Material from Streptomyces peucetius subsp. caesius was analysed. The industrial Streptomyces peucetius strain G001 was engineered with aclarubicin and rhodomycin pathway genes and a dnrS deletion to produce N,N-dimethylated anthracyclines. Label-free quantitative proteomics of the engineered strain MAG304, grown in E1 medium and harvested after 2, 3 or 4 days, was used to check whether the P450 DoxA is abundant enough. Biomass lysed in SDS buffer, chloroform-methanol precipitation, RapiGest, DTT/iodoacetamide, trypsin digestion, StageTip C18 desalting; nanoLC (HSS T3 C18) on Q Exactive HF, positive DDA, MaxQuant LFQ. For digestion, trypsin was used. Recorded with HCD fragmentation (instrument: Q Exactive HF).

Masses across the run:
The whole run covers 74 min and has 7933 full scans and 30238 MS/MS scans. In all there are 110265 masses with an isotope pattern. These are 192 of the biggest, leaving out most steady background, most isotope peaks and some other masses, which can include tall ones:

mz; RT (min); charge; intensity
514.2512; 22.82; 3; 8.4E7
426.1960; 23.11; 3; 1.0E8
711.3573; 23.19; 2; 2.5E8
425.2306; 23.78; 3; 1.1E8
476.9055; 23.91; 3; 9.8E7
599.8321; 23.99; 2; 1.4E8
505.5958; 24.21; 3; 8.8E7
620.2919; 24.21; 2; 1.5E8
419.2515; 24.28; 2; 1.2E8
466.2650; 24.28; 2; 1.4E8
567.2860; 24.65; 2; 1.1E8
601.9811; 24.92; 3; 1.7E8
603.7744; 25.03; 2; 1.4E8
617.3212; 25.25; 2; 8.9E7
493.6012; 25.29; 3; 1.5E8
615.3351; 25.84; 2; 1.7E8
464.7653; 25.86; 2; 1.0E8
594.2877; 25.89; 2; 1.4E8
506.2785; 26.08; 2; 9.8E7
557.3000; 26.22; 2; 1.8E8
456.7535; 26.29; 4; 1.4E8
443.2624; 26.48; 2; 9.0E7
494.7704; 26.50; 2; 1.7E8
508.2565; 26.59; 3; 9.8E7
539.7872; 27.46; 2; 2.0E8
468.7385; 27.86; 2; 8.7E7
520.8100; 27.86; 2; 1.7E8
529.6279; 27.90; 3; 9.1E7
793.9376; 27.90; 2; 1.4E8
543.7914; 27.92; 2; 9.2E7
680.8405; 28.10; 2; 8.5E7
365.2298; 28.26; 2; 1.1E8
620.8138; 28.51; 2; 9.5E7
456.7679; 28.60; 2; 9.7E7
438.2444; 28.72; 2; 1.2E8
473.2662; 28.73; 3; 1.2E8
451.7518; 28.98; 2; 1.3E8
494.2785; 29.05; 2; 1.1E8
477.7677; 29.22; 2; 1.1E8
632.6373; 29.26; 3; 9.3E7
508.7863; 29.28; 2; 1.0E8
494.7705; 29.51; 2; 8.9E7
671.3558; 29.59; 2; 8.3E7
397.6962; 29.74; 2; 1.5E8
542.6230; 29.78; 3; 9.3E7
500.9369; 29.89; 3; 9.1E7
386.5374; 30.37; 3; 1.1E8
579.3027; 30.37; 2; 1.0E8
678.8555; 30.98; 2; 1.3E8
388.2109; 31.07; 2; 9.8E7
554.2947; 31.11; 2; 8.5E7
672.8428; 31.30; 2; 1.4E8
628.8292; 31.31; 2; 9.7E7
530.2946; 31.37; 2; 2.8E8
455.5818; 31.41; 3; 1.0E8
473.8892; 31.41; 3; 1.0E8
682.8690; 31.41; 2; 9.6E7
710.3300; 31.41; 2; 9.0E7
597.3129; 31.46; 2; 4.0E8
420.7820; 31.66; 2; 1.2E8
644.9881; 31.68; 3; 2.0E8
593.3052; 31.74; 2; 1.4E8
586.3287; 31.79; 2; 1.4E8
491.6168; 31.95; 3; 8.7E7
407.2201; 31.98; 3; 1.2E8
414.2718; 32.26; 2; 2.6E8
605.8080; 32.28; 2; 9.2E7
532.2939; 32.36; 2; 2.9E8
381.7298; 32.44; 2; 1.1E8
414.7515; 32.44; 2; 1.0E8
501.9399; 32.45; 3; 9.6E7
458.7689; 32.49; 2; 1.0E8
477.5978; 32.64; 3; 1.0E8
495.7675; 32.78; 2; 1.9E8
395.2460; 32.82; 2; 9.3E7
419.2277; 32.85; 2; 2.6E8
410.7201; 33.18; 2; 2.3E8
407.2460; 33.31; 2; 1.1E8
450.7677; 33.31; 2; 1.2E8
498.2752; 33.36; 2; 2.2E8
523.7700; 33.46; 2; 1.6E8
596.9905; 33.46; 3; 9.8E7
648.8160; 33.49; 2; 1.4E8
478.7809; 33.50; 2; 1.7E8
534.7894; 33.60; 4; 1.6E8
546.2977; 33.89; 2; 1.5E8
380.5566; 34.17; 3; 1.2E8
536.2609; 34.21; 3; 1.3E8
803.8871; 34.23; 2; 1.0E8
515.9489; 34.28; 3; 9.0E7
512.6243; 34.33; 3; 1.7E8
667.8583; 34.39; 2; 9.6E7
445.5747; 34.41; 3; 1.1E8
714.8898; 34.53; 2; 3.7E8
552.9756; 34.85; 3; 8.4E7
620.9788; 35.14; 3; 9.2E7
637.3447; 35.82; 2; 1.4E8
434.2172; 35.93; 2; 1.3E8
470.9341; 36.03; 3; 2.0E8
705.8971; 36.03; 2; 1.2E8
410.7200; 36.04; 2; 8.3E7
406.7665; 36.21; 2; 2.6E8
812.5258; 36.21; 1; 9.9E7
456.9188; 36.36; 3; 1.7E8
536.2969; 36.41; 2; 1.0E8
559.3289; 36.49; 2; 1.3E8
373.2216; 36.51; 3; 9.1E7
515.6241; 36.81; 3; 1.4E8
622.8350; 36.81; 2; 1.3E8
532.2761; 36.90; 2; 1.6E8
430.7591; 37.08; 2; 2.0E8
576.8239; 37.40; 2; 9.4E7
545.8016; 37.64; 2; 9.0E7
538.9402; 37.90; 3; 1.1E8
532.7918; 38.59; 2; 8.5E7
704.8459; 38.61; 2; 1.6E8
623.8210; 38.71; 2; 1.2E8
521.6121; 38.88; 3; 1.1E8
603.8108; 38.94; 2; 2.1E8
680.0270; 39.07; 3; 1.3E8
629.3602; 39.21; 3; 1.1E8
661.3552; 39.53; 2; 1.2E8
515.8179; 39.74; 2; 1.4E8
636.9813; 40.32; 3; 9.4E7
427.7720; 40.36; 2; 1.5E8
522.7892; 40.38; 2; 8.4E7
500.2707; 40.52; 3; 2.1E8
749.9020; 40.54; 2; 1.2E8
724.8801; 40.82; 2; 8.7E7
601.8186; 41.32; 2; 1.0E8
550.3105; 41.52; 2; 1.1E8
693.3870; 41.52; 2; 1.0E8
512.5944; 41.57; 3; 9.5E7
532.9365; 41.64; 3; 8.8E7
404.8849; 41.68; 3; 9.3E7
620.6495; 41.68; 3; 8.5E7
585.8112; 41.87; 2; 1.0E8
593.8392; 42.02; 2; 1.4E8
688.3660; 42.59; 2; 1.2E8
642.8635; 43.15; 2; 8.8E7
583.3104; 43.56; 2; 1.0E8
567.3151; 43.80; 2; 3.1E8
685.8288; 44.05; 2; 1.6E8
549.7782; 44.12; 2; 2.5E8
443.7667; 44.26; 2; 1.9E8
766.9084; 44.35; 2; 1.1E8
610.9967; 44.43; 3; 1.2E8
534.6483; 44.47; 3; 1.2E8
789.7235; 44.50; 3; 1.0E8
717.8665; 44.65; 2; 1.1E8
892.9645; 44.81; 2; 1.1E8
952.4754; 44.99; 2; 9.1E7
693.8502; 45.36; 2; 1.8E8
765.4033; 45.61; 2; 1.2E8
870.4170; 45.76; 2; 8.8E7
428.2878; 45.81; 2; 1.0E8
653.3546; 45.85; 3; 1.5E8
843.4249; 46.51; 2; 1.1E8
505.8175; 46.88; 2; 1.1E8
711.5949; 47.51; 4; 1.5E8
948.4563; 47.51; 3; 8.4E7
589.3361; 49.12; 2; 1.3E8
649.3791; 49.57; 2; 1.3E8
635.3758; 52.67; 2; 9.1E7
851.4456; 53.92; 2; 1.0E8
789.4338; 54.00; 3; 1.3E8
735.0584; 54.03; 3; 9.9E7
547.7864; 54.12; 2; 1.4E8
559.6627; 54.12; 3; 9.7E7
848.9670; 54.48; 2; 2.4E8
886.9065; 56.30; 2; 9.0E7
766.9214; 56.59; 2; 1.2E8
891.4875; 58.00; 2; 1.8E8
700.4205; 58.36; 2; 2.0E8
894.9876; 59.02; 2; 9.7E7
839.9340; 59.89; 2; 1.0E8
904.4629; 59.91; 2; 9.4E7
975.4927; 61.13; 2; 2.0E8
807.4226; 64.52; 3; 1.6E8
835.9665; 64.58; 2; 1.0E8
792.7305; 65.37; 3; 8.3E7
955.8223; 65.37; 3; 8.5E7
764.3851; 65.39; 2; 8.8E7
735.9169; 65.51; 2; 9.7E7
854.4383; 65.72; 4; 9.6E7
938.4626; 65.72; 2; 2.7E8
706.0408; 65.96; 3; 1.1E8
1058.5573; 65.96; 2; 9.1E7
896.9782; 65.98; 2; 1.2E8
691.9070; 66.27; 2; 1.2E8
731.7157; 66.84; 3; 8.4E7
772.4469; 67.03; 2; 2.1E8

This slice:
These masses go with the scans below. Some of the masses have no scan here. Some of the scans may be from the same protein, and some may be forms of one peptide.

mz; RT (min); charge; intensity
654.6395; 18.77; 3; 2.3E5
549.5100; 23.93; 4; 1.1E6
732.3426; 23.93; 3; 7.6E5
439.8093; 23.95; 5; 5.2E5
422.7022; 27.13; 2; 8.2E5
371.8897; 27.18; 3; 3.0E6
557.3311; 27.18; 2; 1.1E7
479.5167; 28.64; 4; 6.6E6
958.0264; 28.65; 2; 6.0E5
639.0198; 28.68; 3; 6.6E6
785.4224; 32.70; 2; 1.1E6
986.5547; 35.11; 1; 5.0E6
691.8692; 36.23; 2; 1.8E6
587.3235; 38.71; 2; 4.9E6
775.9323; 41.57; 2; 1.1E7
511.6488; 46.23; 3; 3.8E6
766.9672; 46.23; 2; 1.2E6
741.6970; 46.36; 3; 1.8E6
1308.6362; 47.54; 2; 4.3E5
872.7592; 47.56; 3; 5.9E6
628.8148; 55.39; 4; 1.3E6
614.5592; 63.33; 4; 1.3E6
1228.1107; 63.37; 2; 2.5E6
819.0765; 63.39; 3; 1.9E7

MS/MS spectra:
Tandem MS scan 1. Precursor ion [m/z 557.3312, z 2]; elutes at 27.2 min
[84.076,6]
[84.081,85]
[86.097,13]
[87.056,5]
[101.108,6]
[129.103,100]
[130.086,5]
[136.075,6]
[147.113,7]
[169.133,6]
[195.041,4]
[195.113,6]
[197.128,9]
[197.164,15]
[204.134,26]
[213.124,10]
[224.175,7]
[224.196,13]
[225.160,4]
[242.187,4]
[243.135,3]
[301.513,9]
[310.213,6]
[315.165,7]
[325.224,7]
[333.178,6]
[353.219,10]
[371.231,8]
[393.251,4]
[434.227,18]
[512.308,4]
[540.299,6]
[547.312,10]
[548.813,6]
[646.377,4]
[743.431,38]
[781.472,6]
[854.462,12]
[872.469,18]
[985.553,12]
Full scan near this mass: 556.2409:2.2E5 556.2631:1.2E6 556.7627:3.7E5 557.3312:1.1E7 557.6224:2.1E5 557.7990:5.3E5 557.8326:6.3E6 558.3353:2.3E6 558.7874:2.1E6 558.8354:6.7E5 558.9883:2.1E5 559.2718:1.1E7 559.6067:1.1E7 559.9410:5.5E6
Sequence: KIEPVLTEGK
Confidence: high
Annotation:
129.103	y(1)-H2O
84.081	immonium K-NH3
743.431	y(7)
204.134	y(2)
434.227	y(4)
872.469	y(8)
86.097	immonium L/I
985.553	y(9)
854.462	y(8)-H2O
547.312	y(5)
353.219	b(3)-H2O
197.128	int(PV)
371.231	b(3)
315.165	y(3)-H2O
147.113	y(1)
224.175	b(2)-H2O
333.178	y(3)
101.108	a(1)
781.472	b(7)
169.133	int(PV-CO)
310.213	int(PVL)
548.813	precursor-NH3^2
130.086	y(1)-NH3
646.377	y(6)
242.187	b(2)
225.160	b(2)-NH3
243.135	int(IE)

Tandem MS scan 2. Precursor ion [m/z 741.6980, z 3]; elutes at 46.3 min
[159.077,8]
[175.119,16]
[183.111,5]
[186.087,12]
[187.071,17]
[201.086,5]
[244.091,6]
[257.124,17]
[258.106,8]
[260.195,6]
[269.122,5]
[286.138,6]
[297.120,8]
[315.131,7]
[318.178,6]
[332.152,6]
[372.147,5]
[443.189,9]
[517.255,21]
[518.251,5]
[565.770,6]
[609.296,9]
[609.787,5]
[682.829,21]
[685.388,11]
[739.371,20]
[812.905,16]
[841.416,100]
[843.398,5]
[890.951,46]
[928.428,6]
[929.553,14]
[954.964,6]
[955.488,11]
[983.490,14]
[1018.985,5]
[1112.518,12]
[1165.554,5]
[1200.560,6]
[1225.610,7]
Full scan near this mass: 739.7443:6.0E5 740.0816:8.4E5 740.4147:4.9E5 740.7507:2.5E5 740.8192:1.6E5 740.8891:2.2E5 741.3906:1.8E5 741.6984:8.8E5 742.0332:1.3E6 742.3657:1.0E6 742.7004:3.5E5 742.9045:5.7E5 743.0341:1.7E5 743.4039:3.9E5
Sequence: ADAGQVGFLFSGQGSQRPGMGR
Confidence: high
Annotation:
841.416	y(16)^2
890.951	y(17)^2
517.255	y(5)
682.829	y(13)^2
739.371	y(14)^2
257.124	int(AGQ)
187.071	b(2)
812.905	y(15)^2
175.119	y(1)
983.490	y(19)^2
186.087	int(GQ)
443.189	b(5)
609.296	y(12)^2
159.077	a(2)
297.120	b(4)-H2O
258.106	b(3)
315.131	b(4)
1200.560	y(12)-NH3
244.091	int(DAG)

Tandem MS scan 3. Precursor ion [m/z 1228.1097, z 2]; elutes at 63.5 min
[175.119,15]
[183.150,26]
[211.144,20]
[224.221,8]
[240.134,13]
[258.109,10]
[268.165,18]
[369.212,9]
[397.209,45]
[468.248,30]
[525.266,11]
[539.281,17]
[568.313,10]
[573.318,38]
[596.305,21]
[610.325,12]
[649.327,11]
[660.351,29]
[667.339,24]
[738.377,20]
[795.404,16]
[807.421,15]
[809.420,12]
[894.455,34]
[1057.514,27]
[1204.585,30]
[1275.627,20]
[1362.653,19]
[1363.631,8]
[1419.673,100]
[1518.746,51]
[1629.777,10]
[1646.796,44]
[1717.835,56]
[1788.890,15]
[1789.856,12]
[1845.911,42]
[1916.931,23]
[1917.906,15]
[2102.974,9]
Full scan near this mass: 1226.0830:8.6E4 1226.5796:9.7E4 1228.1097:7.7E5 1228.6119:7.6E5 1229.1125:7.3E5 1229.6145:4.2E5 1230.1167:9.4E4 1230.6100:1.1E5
Sequence: AAPLGEAGAAQVGSAFYSFSPAMVR
Confidence: high
Annotation:
1419.673	y(13)
1717.835	y(16)
1518.746	y(14)
397.209	int(PLGE)
1646.796	y(15)
1845.911	y(18)
573.318	y(5)
894.455	y(8)
468.248	int(PLGEA)
1204.585	y(10)
660.351	y(6)
1057.514	y(9)
183.150	int(PL-CO)
667.339	b(8)
1916.931	y(19)
211.144	int(PL)
1275.627	y(11)
738.377	b(9)
1362.653	y(12)
268.165	int(PLG)
539.281	b(6)
807.421	y(7)
175.119	y(1)
1788.890	y(17)
240.134	b(3)
809.420	b(10)
610.325	b(7)
649.327	b(8)-H2O
525.266	int(PLGEAG)
1629.777	y(15)-NH3
258.109	int(GEA)
2102.974	y(21)

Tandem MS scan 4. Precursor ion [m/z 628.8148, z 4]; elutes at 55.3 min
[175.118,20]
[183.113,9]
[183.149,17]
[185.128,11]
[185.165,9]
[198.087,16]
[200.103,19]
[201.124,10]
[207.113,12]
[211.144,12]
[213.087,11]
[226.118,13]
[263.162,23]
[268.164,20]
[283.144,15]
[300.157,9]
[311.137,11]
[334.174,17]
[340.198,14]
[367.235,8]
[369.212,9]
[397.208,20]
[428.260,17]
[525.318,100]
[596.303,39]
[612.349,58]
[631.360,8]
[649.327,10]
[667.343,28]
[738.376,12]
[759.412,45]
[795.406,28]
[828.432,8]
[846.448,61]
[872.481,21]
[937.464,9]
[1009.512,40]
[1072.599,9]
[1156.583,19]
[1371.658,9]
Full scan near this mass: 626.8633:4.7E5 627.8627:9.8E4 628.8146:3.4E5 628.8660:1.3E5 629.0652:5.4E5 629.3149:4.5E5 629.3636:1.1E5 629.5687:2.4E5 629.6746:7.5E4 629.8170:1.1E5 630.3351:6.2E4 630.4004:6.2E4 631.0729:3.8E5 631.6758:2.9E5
Sequence: [+57.0215]-AAPLGEAGAAQVGSAFYSFSPAMVR
Confidence: very low
Annotation:
596.303	b(6)
795.406	b(9)
667.343	b(7)
175.118	y(1)
200.103	b(2)
649.327	b(7)-H2O

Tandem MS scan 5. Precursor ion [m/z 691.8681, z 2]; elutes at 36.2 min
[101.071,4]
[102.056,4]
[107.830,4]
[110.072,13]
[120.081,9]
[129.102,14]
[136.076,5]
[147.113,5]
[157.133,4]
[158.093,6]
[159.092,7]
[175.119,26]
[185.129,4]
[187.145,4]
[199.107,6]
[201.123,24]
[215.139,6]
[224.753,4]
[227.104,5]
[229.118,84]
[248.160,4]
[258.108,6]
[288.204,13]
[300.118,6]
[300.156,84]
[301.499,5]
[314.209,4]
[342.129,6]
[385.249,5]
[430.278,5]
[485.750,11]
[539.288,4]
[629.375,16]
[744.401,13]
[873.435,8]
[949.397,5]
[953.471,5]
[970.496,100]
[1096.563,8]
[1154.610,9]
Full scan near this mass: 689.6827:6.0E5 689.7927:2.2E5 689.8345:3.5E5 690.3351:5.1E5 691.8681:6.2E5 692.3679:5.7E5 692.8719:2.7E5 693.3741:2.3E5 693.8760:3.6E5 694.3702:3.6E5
Sequence: VEALPEDAQGVVR
Confidence: high
Annotation:
970.496	y(9)
300.156	b(3)
229.118	b(2)
175.119	y(1)
201.123	a(2)
629.375	y(6)
744.401	y(7)
485.750	y(9)^2
1154.610	y(11)
873.435	y(8)
158.093	y(1)-NH3
342.129	int(PED)
199.107	int(PE-CO)
227.104	int(PE)
430.278	y(4)
101.071	immonium Q
185.129	int(AL)
157.133	int(AL-CO)
102.056	immonium E

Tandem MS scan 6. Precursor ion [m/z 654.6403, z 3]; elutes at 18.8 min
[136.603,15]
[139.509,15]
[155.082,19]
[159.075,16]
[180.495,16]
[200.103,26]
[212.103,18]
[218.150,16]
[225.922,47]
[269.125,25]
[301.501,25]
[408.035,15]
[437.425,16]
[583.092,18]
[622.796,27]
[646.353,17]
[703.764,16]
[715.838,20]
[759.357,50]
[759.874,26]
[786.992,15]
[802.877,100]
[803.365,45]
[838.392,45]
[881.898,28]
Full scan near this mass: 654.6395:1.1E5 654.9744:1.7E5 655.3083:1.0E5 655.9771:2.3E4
Sequence: GAASASSSVSHGEERPYGGR
Confidence: fairly high
Annotation:
802.877	y(15)^2
759.357	y(14)^2
838.392	y(16)^2
881.898	y(17)^2
622.796	y(11)^2
200.103	b(3)
269.125	b(4)-H2O
715.838	y(13)^2
159.075	int(AS)

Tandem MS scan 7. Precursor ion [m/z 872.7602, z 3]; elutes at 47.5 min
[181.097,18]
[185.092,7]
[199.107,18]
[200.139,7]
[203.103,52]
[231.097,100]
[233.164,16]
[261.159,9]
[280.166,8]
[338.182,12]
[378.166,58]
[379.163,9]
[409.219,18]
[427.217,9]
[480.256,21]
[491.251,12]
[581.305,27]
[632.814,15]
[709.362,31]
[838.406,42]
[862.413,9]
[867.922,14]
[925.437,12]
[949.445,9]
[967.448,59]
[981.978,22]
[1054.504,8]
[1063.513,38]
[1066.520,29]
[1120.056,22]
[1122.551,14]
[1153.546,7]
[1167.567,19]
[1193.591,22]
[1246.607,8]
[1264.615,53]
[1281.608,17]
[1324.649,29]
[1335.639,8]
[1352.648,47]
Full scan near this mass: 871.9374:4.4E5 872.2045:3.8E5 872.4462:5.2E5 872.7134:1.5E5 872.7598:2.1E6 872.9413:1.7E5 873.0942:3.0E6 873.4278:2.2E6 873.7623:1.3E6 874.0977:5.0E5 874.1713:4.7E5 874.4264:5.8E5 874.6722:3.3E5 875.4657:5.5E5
Sequence: TEFLYLDRDQAPTVEEQTAAYR
Confidence: high
Annotation:
231.097	b(2)
967.448	y(8)
378.166	b(3)
1264.615	y(11)
203.103	a(2)
1352.648	b(11)
838.406	y(7)
1063.513	y(18)^2
709.362	y(6)
1066.520	y(9)
1324.649	a(11)
581.305	y(5)
981.978	y(17)^2
1120.056	y(19)^2
1193.591	y(20)^2
480.256	y(4)
1167.567	y(10)
181.097	int(PT-H2O)
199.107	int(PT)
409.219	y(3)
1281.608	b(10)
233.164	int(FL-CO)
632.814	y(11)^2
867.922	y(15)^2
338.182	y(2)
925.437	y(16)^2
491.251	b(4)
261.159	int(FL)
427.217	int(PTVE)
949.445	y(8)-H2O
1246.607	y(11)-H2O
1054.504	y(18)-H2O^2
1153.546	b(9)

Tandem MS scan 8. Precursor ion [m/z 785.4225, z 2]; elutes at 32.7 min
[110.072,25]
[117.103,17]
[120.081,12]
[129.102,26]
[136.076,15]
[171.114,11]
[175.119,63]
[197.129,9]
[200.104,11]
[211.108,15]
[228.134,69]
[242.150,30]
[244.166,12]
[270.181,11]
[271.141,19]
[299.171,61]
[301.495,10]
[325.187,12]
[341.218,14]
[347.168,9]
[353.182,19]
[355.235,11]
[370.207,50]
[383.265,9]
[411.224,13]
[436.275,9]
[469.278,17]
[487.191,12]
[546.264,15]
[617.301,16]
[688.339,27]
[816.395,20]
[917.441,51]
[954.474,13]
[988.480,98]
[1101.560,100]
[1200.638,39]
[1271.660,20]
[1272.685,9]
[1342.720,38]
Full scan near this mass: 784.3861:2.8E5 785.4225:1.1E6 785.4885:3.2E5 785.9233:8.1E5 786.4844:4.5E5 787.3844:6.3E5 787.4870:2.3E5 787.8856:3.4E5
Sequence: VQAAVIATQAAAQGDR
Confidence: high
Annotation:
1101.560	y(11)
988.480	y(10)
228.134	b(2)
175.119	y(1)
299.171	b(3)
917.441	y(9)
370.207	b(4)
1200.638	y(12)
1342.720	y(14)
242.150	int(AAV)
688.339	y(7)
816.395	y(8)
1271.660	y(13)
353.182	b(4)-NH3
271.141	int(QAA)
469.278	b(5)
617.301	y(6)
211.108	b(2)-NH3
546.264	y(5)
171.114	int(AV)
200.104	int(QA)
355.235	int(AAVI)
347.168	y(3)

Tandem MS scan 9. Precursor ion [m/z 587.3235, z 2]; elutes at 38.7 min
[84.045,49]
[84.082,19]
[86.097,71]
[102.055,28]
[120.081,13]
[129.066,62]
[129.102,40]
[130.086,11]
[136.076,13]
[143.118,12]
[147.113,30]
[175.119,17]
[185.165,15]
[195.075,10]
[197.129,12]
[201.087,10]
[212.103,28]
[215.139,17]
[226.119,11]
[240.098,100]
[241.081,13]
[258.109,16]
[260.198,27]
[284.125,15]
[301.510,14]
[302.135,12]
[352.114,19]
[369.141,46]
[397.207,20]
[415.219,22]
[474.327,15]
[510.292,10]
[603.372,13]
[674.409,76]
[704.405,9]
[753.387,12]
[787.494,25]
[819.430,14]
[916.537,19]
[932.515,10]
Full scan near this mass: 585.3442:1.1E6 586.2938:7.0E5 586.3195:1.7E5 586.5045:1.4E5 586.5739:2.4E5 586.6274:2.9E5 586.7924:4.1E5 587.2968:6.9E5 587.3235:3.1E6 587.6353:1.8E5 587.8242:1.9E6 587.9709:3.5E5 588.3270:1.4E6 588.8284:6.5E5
Sequence: EQEIAETIIK
Confidence: high
Annotation:
240.098	b(2)-H2O
674.409	y(6)
86.097	immonium L/I
84.045	immonium E-H2O
369.141	b(3)-H2O
129.102	y(1)-H2O
147.113	y(1)
102.055	a(1)
260.198	y(2)
787.494	y(7)
415.219	int(IAET)
916.537	y(8)
84.082	immonium K-NH3
215.139	int(TI)
258.109	b(2)
474.327	y(4)
284.125	int(AET-H2O)
241.081	b(2)-NH3
603.372	y(5)
302.135	int(AET)
197.129	int(TI-H2O)
130.086	y(1)-NH3
201.087	int(AE)

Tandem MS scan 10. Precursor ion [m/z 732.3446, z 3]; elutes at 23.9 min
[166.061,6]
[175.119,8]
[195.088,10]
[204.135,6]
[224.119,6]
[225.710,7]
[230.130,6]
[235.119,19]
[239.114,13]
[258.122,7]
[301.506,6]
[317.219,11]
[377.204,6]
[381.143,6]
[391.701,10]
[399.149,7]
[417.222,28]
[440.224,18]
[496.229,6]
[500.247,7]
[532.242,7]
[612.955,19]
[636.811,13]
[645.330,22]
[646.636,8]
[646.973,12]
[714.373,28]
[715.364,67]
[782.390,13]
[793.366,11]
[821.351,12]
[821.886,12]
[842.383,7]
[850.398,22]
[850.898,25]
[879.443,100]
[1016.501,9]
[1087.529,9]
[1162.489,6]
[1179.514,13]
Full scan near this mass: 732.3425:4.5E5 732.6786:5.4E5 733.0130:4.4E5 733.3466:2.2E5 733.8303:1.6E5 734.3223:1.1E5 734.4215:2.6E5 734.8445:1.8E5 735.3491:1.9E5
Sequence: WATHGGPTDANAHPHLDNAGR
Confidence: high
Annotation:
879.443	y(8)
417.222	y(4)
850.898	y(17)^2 isotope
645.330	y(6)
850.398	y(17)^2
235.119	int(HP)
612.955	y(18)^3
440.224	y(8)^2
239.114	int(TH)
1179.514	b(12)
782.390	y(7)
636.811	y(12)^2
646.973	y(19)^3 isotope
821.886	y(16)^2
793.366	y(15)^2
391.701	y(7)^2
195.088	int(HG)
1016.501	y(9)
1087.529	y(10)
646.636	y(19)^3
175.119	y(1)
532.242	y(5)
258.122	b(2)
500.247	y(9)-NH3^2
1162.489	b(12)-NH3
496.229	b(4)
230.130	a(2)

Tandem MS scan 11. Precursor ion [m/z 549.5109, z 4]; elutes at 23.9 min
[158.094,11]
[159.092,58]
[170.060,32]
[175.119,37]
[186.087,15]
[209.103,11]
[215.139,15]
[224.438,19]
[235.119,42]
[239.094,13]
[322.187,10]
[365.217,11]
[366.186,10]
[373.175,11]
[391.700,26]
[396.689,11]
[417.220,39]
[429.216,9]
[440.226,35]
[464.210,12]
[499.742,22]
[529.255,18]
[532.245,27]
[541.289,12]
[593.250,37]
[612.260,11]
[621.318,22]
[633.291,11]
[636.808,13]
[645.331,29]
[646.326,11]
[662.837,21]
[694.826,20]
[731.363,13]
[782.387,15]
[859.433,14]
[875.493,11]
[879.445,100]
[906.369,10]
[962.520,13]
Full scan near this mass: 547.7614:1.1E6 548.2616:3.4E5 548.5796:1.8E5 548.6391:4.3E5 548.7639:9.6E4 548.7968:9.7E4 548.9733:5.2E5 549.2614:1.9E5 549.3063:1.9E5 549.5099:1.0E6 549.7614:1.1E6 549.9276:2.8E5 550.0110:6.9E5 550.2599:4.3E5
The same neutral mass as scan 10, in a different charge state and at about the same time. Shared peaks include that scan's y(4), y(5), y(6), y(7), y(7)^2, y(8), y(8)^2 and y(12)^2.
Sequence: WATHGGPTDANAHPHLDNAGR
Confidence: fairly high
Annotation:
879.445	y(8)
159.092	immonium W
235.119	int(HP)
417.220	y(4)
175.119	y(1)
440.226	y(8)^2
645.331	y(6)
532.245	y(5)
391.700	y(7)^2
529.255	y(15)^3
186.087	int(AN)
782.387	y(7)
636.808	y(12)^2
158.094	y(1)-NH3
209.103	int(AH)

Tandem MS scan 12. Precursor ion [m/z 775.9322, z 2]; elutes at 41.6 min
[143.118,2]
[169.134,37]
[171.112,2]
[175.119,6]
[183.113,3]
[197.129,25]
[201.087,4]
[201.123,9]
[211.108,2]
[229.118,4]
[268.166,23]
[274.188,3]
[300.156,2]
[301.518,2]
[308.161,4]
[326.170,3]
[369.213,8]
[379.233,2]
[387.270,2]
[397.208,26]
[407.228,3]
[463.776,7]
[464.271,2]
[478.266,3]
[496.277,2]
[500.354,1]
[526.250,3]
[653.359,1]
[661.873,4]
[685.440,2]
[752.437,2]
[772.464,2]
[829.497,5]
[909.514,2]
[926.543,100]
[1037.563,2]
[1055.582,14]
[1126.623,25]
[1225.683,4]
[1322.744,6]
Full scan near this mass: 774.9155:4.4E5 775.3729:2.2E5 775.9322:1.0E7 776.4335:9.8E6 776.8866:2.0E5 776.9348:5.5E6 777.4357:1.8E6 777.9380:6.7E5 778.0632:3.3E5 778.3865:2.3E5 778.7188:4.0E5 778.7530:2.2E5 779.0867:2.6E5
Sequence: EVPVAEPGSGQILVR
Confidence: high
Annotation:
926.543	y(9)
169.134	int(VP-CO)
397.208	int(PVAE)
1126.623	y(11)
197.129	int(VP)
268.166	int(PVA)
1055.582	y(10)
201.123	a(2)
463.776	y(9)^2
1322.744	y(13)
175.119	y(1)
829.497	y(8)
201.087	int(AE)
1225.683	y(12)
661.873	y(13)^2
308.161	b(3)-H2O
229.118	b(2)
407.228	b(4)-H2O
326.170	b(3)
274.188	y(2)
478.266	b(5)-H2O
387.270	y(3)
685.440	y(6)
1037.563	y(10)-H2O
496.277	b(5)
909.514	y(9)-NH3
171.112	int(VA)
772.464	y(7)
143.118	int(VA-CO)
211.108	b(2)-H2O
300.156	int(VAE)
653.359	y(13)-NH3^2
500.354	y(4)

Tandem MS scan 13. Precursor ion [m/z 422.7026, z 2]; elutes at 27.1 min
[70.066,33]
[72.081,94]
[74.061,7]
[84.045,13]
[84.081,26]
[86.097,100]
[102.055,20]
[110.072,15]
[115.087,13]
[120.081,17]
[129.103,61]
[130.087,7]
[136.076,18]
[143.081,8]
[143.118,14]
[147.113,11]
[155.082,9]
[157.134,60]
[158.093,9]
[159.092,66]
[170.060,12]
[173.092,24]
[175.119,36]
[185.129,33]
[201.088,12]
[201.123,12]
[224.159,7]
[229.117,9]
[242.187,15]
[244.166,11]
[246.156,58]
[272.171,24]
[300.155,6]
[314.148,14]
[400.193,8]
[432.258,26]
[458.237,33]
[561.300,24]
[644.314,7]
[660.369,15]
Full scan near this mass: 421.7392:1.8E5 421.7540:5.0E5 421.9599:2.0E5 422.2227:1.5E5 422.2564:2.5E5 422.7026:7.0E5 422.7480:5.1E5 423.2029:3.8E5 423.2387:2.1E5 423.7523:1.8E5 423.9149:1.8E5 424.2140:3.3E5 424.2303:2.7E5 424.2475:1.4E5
Sequence: AEWPDAR
Confidence: fairly high
Source protein: Imidazolonepropionase (hutI, A0ABY6I9S6)
Annotation:
159.092	immonium W
246.156	y(2)
175.119	y(1)
458.237	y(4)
70.066	immonium P
173.092	a(2)
102.055	immonium E
314.148	y(5)-NH3^2
84.045	immonium E-H2O
201.088	b(2)
158.093	y(1)-NH3
644.314	y(5)

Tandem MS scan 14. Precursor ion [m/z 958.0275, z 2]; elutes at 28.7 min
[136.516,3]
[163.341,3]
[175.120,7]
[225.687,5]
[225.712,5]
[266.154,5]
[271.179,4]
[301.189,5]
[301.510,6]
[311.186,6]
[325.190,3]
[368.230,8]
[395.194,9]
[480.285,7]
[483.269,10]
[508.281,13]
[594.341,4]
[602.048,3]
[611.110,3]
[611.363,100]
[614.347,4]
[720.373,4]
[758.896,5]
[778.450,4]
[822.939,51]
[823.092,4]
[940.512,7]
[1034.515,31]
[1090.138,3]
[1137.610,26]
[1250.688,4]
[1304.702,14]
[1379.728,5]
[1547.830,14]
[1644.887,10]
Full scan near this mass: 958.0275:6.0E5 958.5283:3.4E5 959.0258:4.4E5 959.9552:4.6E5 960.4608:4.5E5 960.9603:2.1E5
Sequence: AAKPPAELPAGSVDPGRPGK
Confidence: fairly high
Annotation:
611.363	y(6)
822.939	y(17)^2
1137.610	y(12)
1304.702	b(14)
1547.830	y(16)
508.281	int(PPAEL)
1644.887	y(17)
395.194	int(PPAE)
368.230	b(4)
311.186	int(PGR)
301.189	y(3)
1379.728	y(14)
266.154	int(PPA)
778.450	b(8)
271.179	b(3)
594.341	y(6)-NH3
1250.688	y(13)

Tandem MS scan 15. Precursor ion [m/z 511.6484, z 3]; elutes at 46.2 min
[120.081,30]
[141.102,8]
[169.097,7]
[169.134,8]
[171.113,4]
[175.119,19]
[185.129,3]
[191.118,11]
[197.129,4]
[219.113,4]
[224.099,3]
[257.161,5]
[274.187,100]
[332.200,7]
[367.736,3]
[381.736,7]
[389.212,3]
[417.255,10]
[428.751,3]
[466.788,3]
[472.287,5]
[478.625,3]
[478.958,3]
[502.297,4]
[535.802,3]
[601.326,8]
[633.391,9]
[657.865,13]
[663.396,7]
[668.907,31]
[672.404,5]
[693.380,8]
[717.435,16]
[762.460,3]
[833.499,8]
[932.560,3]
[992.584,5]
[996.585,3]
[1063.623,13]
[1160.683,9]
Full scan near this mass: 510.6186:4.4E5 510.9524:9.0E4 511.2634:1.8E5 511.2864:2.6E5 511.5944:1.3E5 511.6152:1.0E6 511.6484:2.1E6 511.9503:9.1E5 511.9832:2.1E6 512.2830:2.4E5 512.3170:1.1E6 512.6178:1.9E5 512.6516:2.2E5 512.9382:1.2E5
Sequence: VPALRPQVAVLDVR
Confidence: high
Annotation:
274.187	y(2)
668.907	y(12)^2
175.119	y(1)
717.435	y(13)^2
633.391	y(11)^2
141.102	int(PA-CO)
169.134	a(2)
381.736	b(7)^2
663.396	int(PALRPQ)
169.097	int(PA)
257.161	y(2)-NH3
672.404	y(6)
502.297	y(4)
171.113	int(VA)
197.129	b(2)
932.560	b(9)
478.958	y(13)^3 isotope
762.460	b(7)
389.212	y(3)
478.625	y(13)^3
185.129	int(AL)
996.585	y(9)
466.788	b(9)^2

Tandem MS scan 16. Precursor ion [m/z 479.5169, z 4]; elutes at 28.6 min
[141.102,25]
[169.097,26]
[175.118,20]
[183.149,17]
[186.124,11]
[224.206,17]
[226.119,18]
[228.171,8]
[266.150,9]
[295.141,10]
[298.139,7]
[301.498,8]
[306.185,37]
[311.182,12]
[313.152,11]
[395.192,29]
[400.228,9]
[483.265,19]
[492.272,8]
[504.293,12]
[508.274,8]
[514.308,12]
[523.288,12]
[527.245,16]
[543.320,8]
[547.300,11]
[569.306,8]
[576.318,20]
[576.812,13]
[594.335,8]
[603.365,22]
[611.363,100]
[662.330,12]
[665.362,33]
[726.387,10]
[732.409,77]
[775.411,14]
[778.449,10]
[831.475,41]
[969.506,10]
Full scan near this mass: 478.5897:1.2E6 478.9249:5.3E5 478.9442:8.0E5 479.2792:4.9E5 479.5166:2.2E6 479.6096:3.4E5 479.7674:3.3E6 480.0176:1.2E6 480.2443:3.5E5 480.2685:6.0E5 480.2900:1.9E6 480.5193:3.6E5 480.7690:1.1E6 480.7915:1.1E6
Sequence: AAKPPAELPAGSVDPGRPGK
Confidence: fairly high
Annotation:
611.363	y(6)
306.185	y(6)^2
665.362	b(7)
395.192	int(PPAE)
226.119	int(PAG)
527.245	int(PAGSVD)
514.308	y(5)
311.182	int(PGR)
186.124	y(2)-H2O
313.152	int(PAGS)
969.506	y(10)
726.387	y(7)
778.449	b(8)
266.150	int(PPA)
569.306	y(12)^2
594.335	y(6)-NH3
508.274	int(PPAEL)
298.139	int(PAE)

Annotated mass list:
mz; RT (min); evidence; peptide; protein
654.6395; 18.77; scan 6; GAASASSSVSHGEERPYGGR; -
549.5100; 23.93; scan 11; WATHGGPTDANAHPHLDNAGR; -
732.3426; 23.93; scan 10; WATHGGPTDANAHPHLDNAGR; -
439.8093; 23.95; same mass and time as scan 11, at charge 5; WATHGGPTDANAHPHLDNAGR; -
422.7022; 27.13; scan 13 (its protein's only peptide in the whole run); AEWPDAR; hutI (rests on one peptide)
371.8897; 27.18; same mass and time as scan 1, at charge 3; KIEPVLTEGK; -
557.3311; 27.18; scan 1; KIEPVLTEGK; -
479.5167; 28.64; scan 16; AAKPPAELPAGSVDPGRPGK; -
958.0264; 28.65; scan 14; AAKPPAELPAGSVDPGRPGK; -
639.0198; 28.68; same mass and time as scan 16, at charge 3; AAKPPAELPAGSVDPGRPGK; -
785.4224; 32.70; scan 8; VQAAVIATQAAAQGDR; -
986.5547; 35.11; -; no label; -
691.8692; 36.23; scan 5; VEALPEDAQGVVR; -
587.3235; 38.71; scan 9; EQEIAETIIK; -
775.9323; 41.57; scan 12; EVPVAEPGSGQILVR; -
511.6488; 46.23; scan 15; VPALRPQVAVLDVR; -
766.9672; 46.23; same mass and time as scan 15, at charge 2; VPALRPQVAVLDVR; -
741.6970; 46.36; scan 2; ADAGQVGFLFSGQGSQRPGMGR; -
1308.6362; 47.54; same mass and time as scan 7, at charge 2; TEFLYLDRDQAPTVEEQTAAYR; -
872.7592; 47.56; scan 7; TEFLYLDRDQAPTVEEQTAAYR; -
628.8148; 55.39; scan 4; [+57.0215]-AAPLGEAGAAQVGSAFYSFSPAMVR (only a guess); -
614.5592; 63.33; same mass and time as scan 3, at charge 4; AAPLGEAGAAQVGSAFYSFSPAMVR; -
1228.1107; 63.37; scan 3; AAPLGEAGAAQVGSAFYSFSPAMVR; -
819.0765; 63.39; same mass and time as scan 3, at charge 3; AAPLGEAGAAQVGSAFYSFSPAMVR; -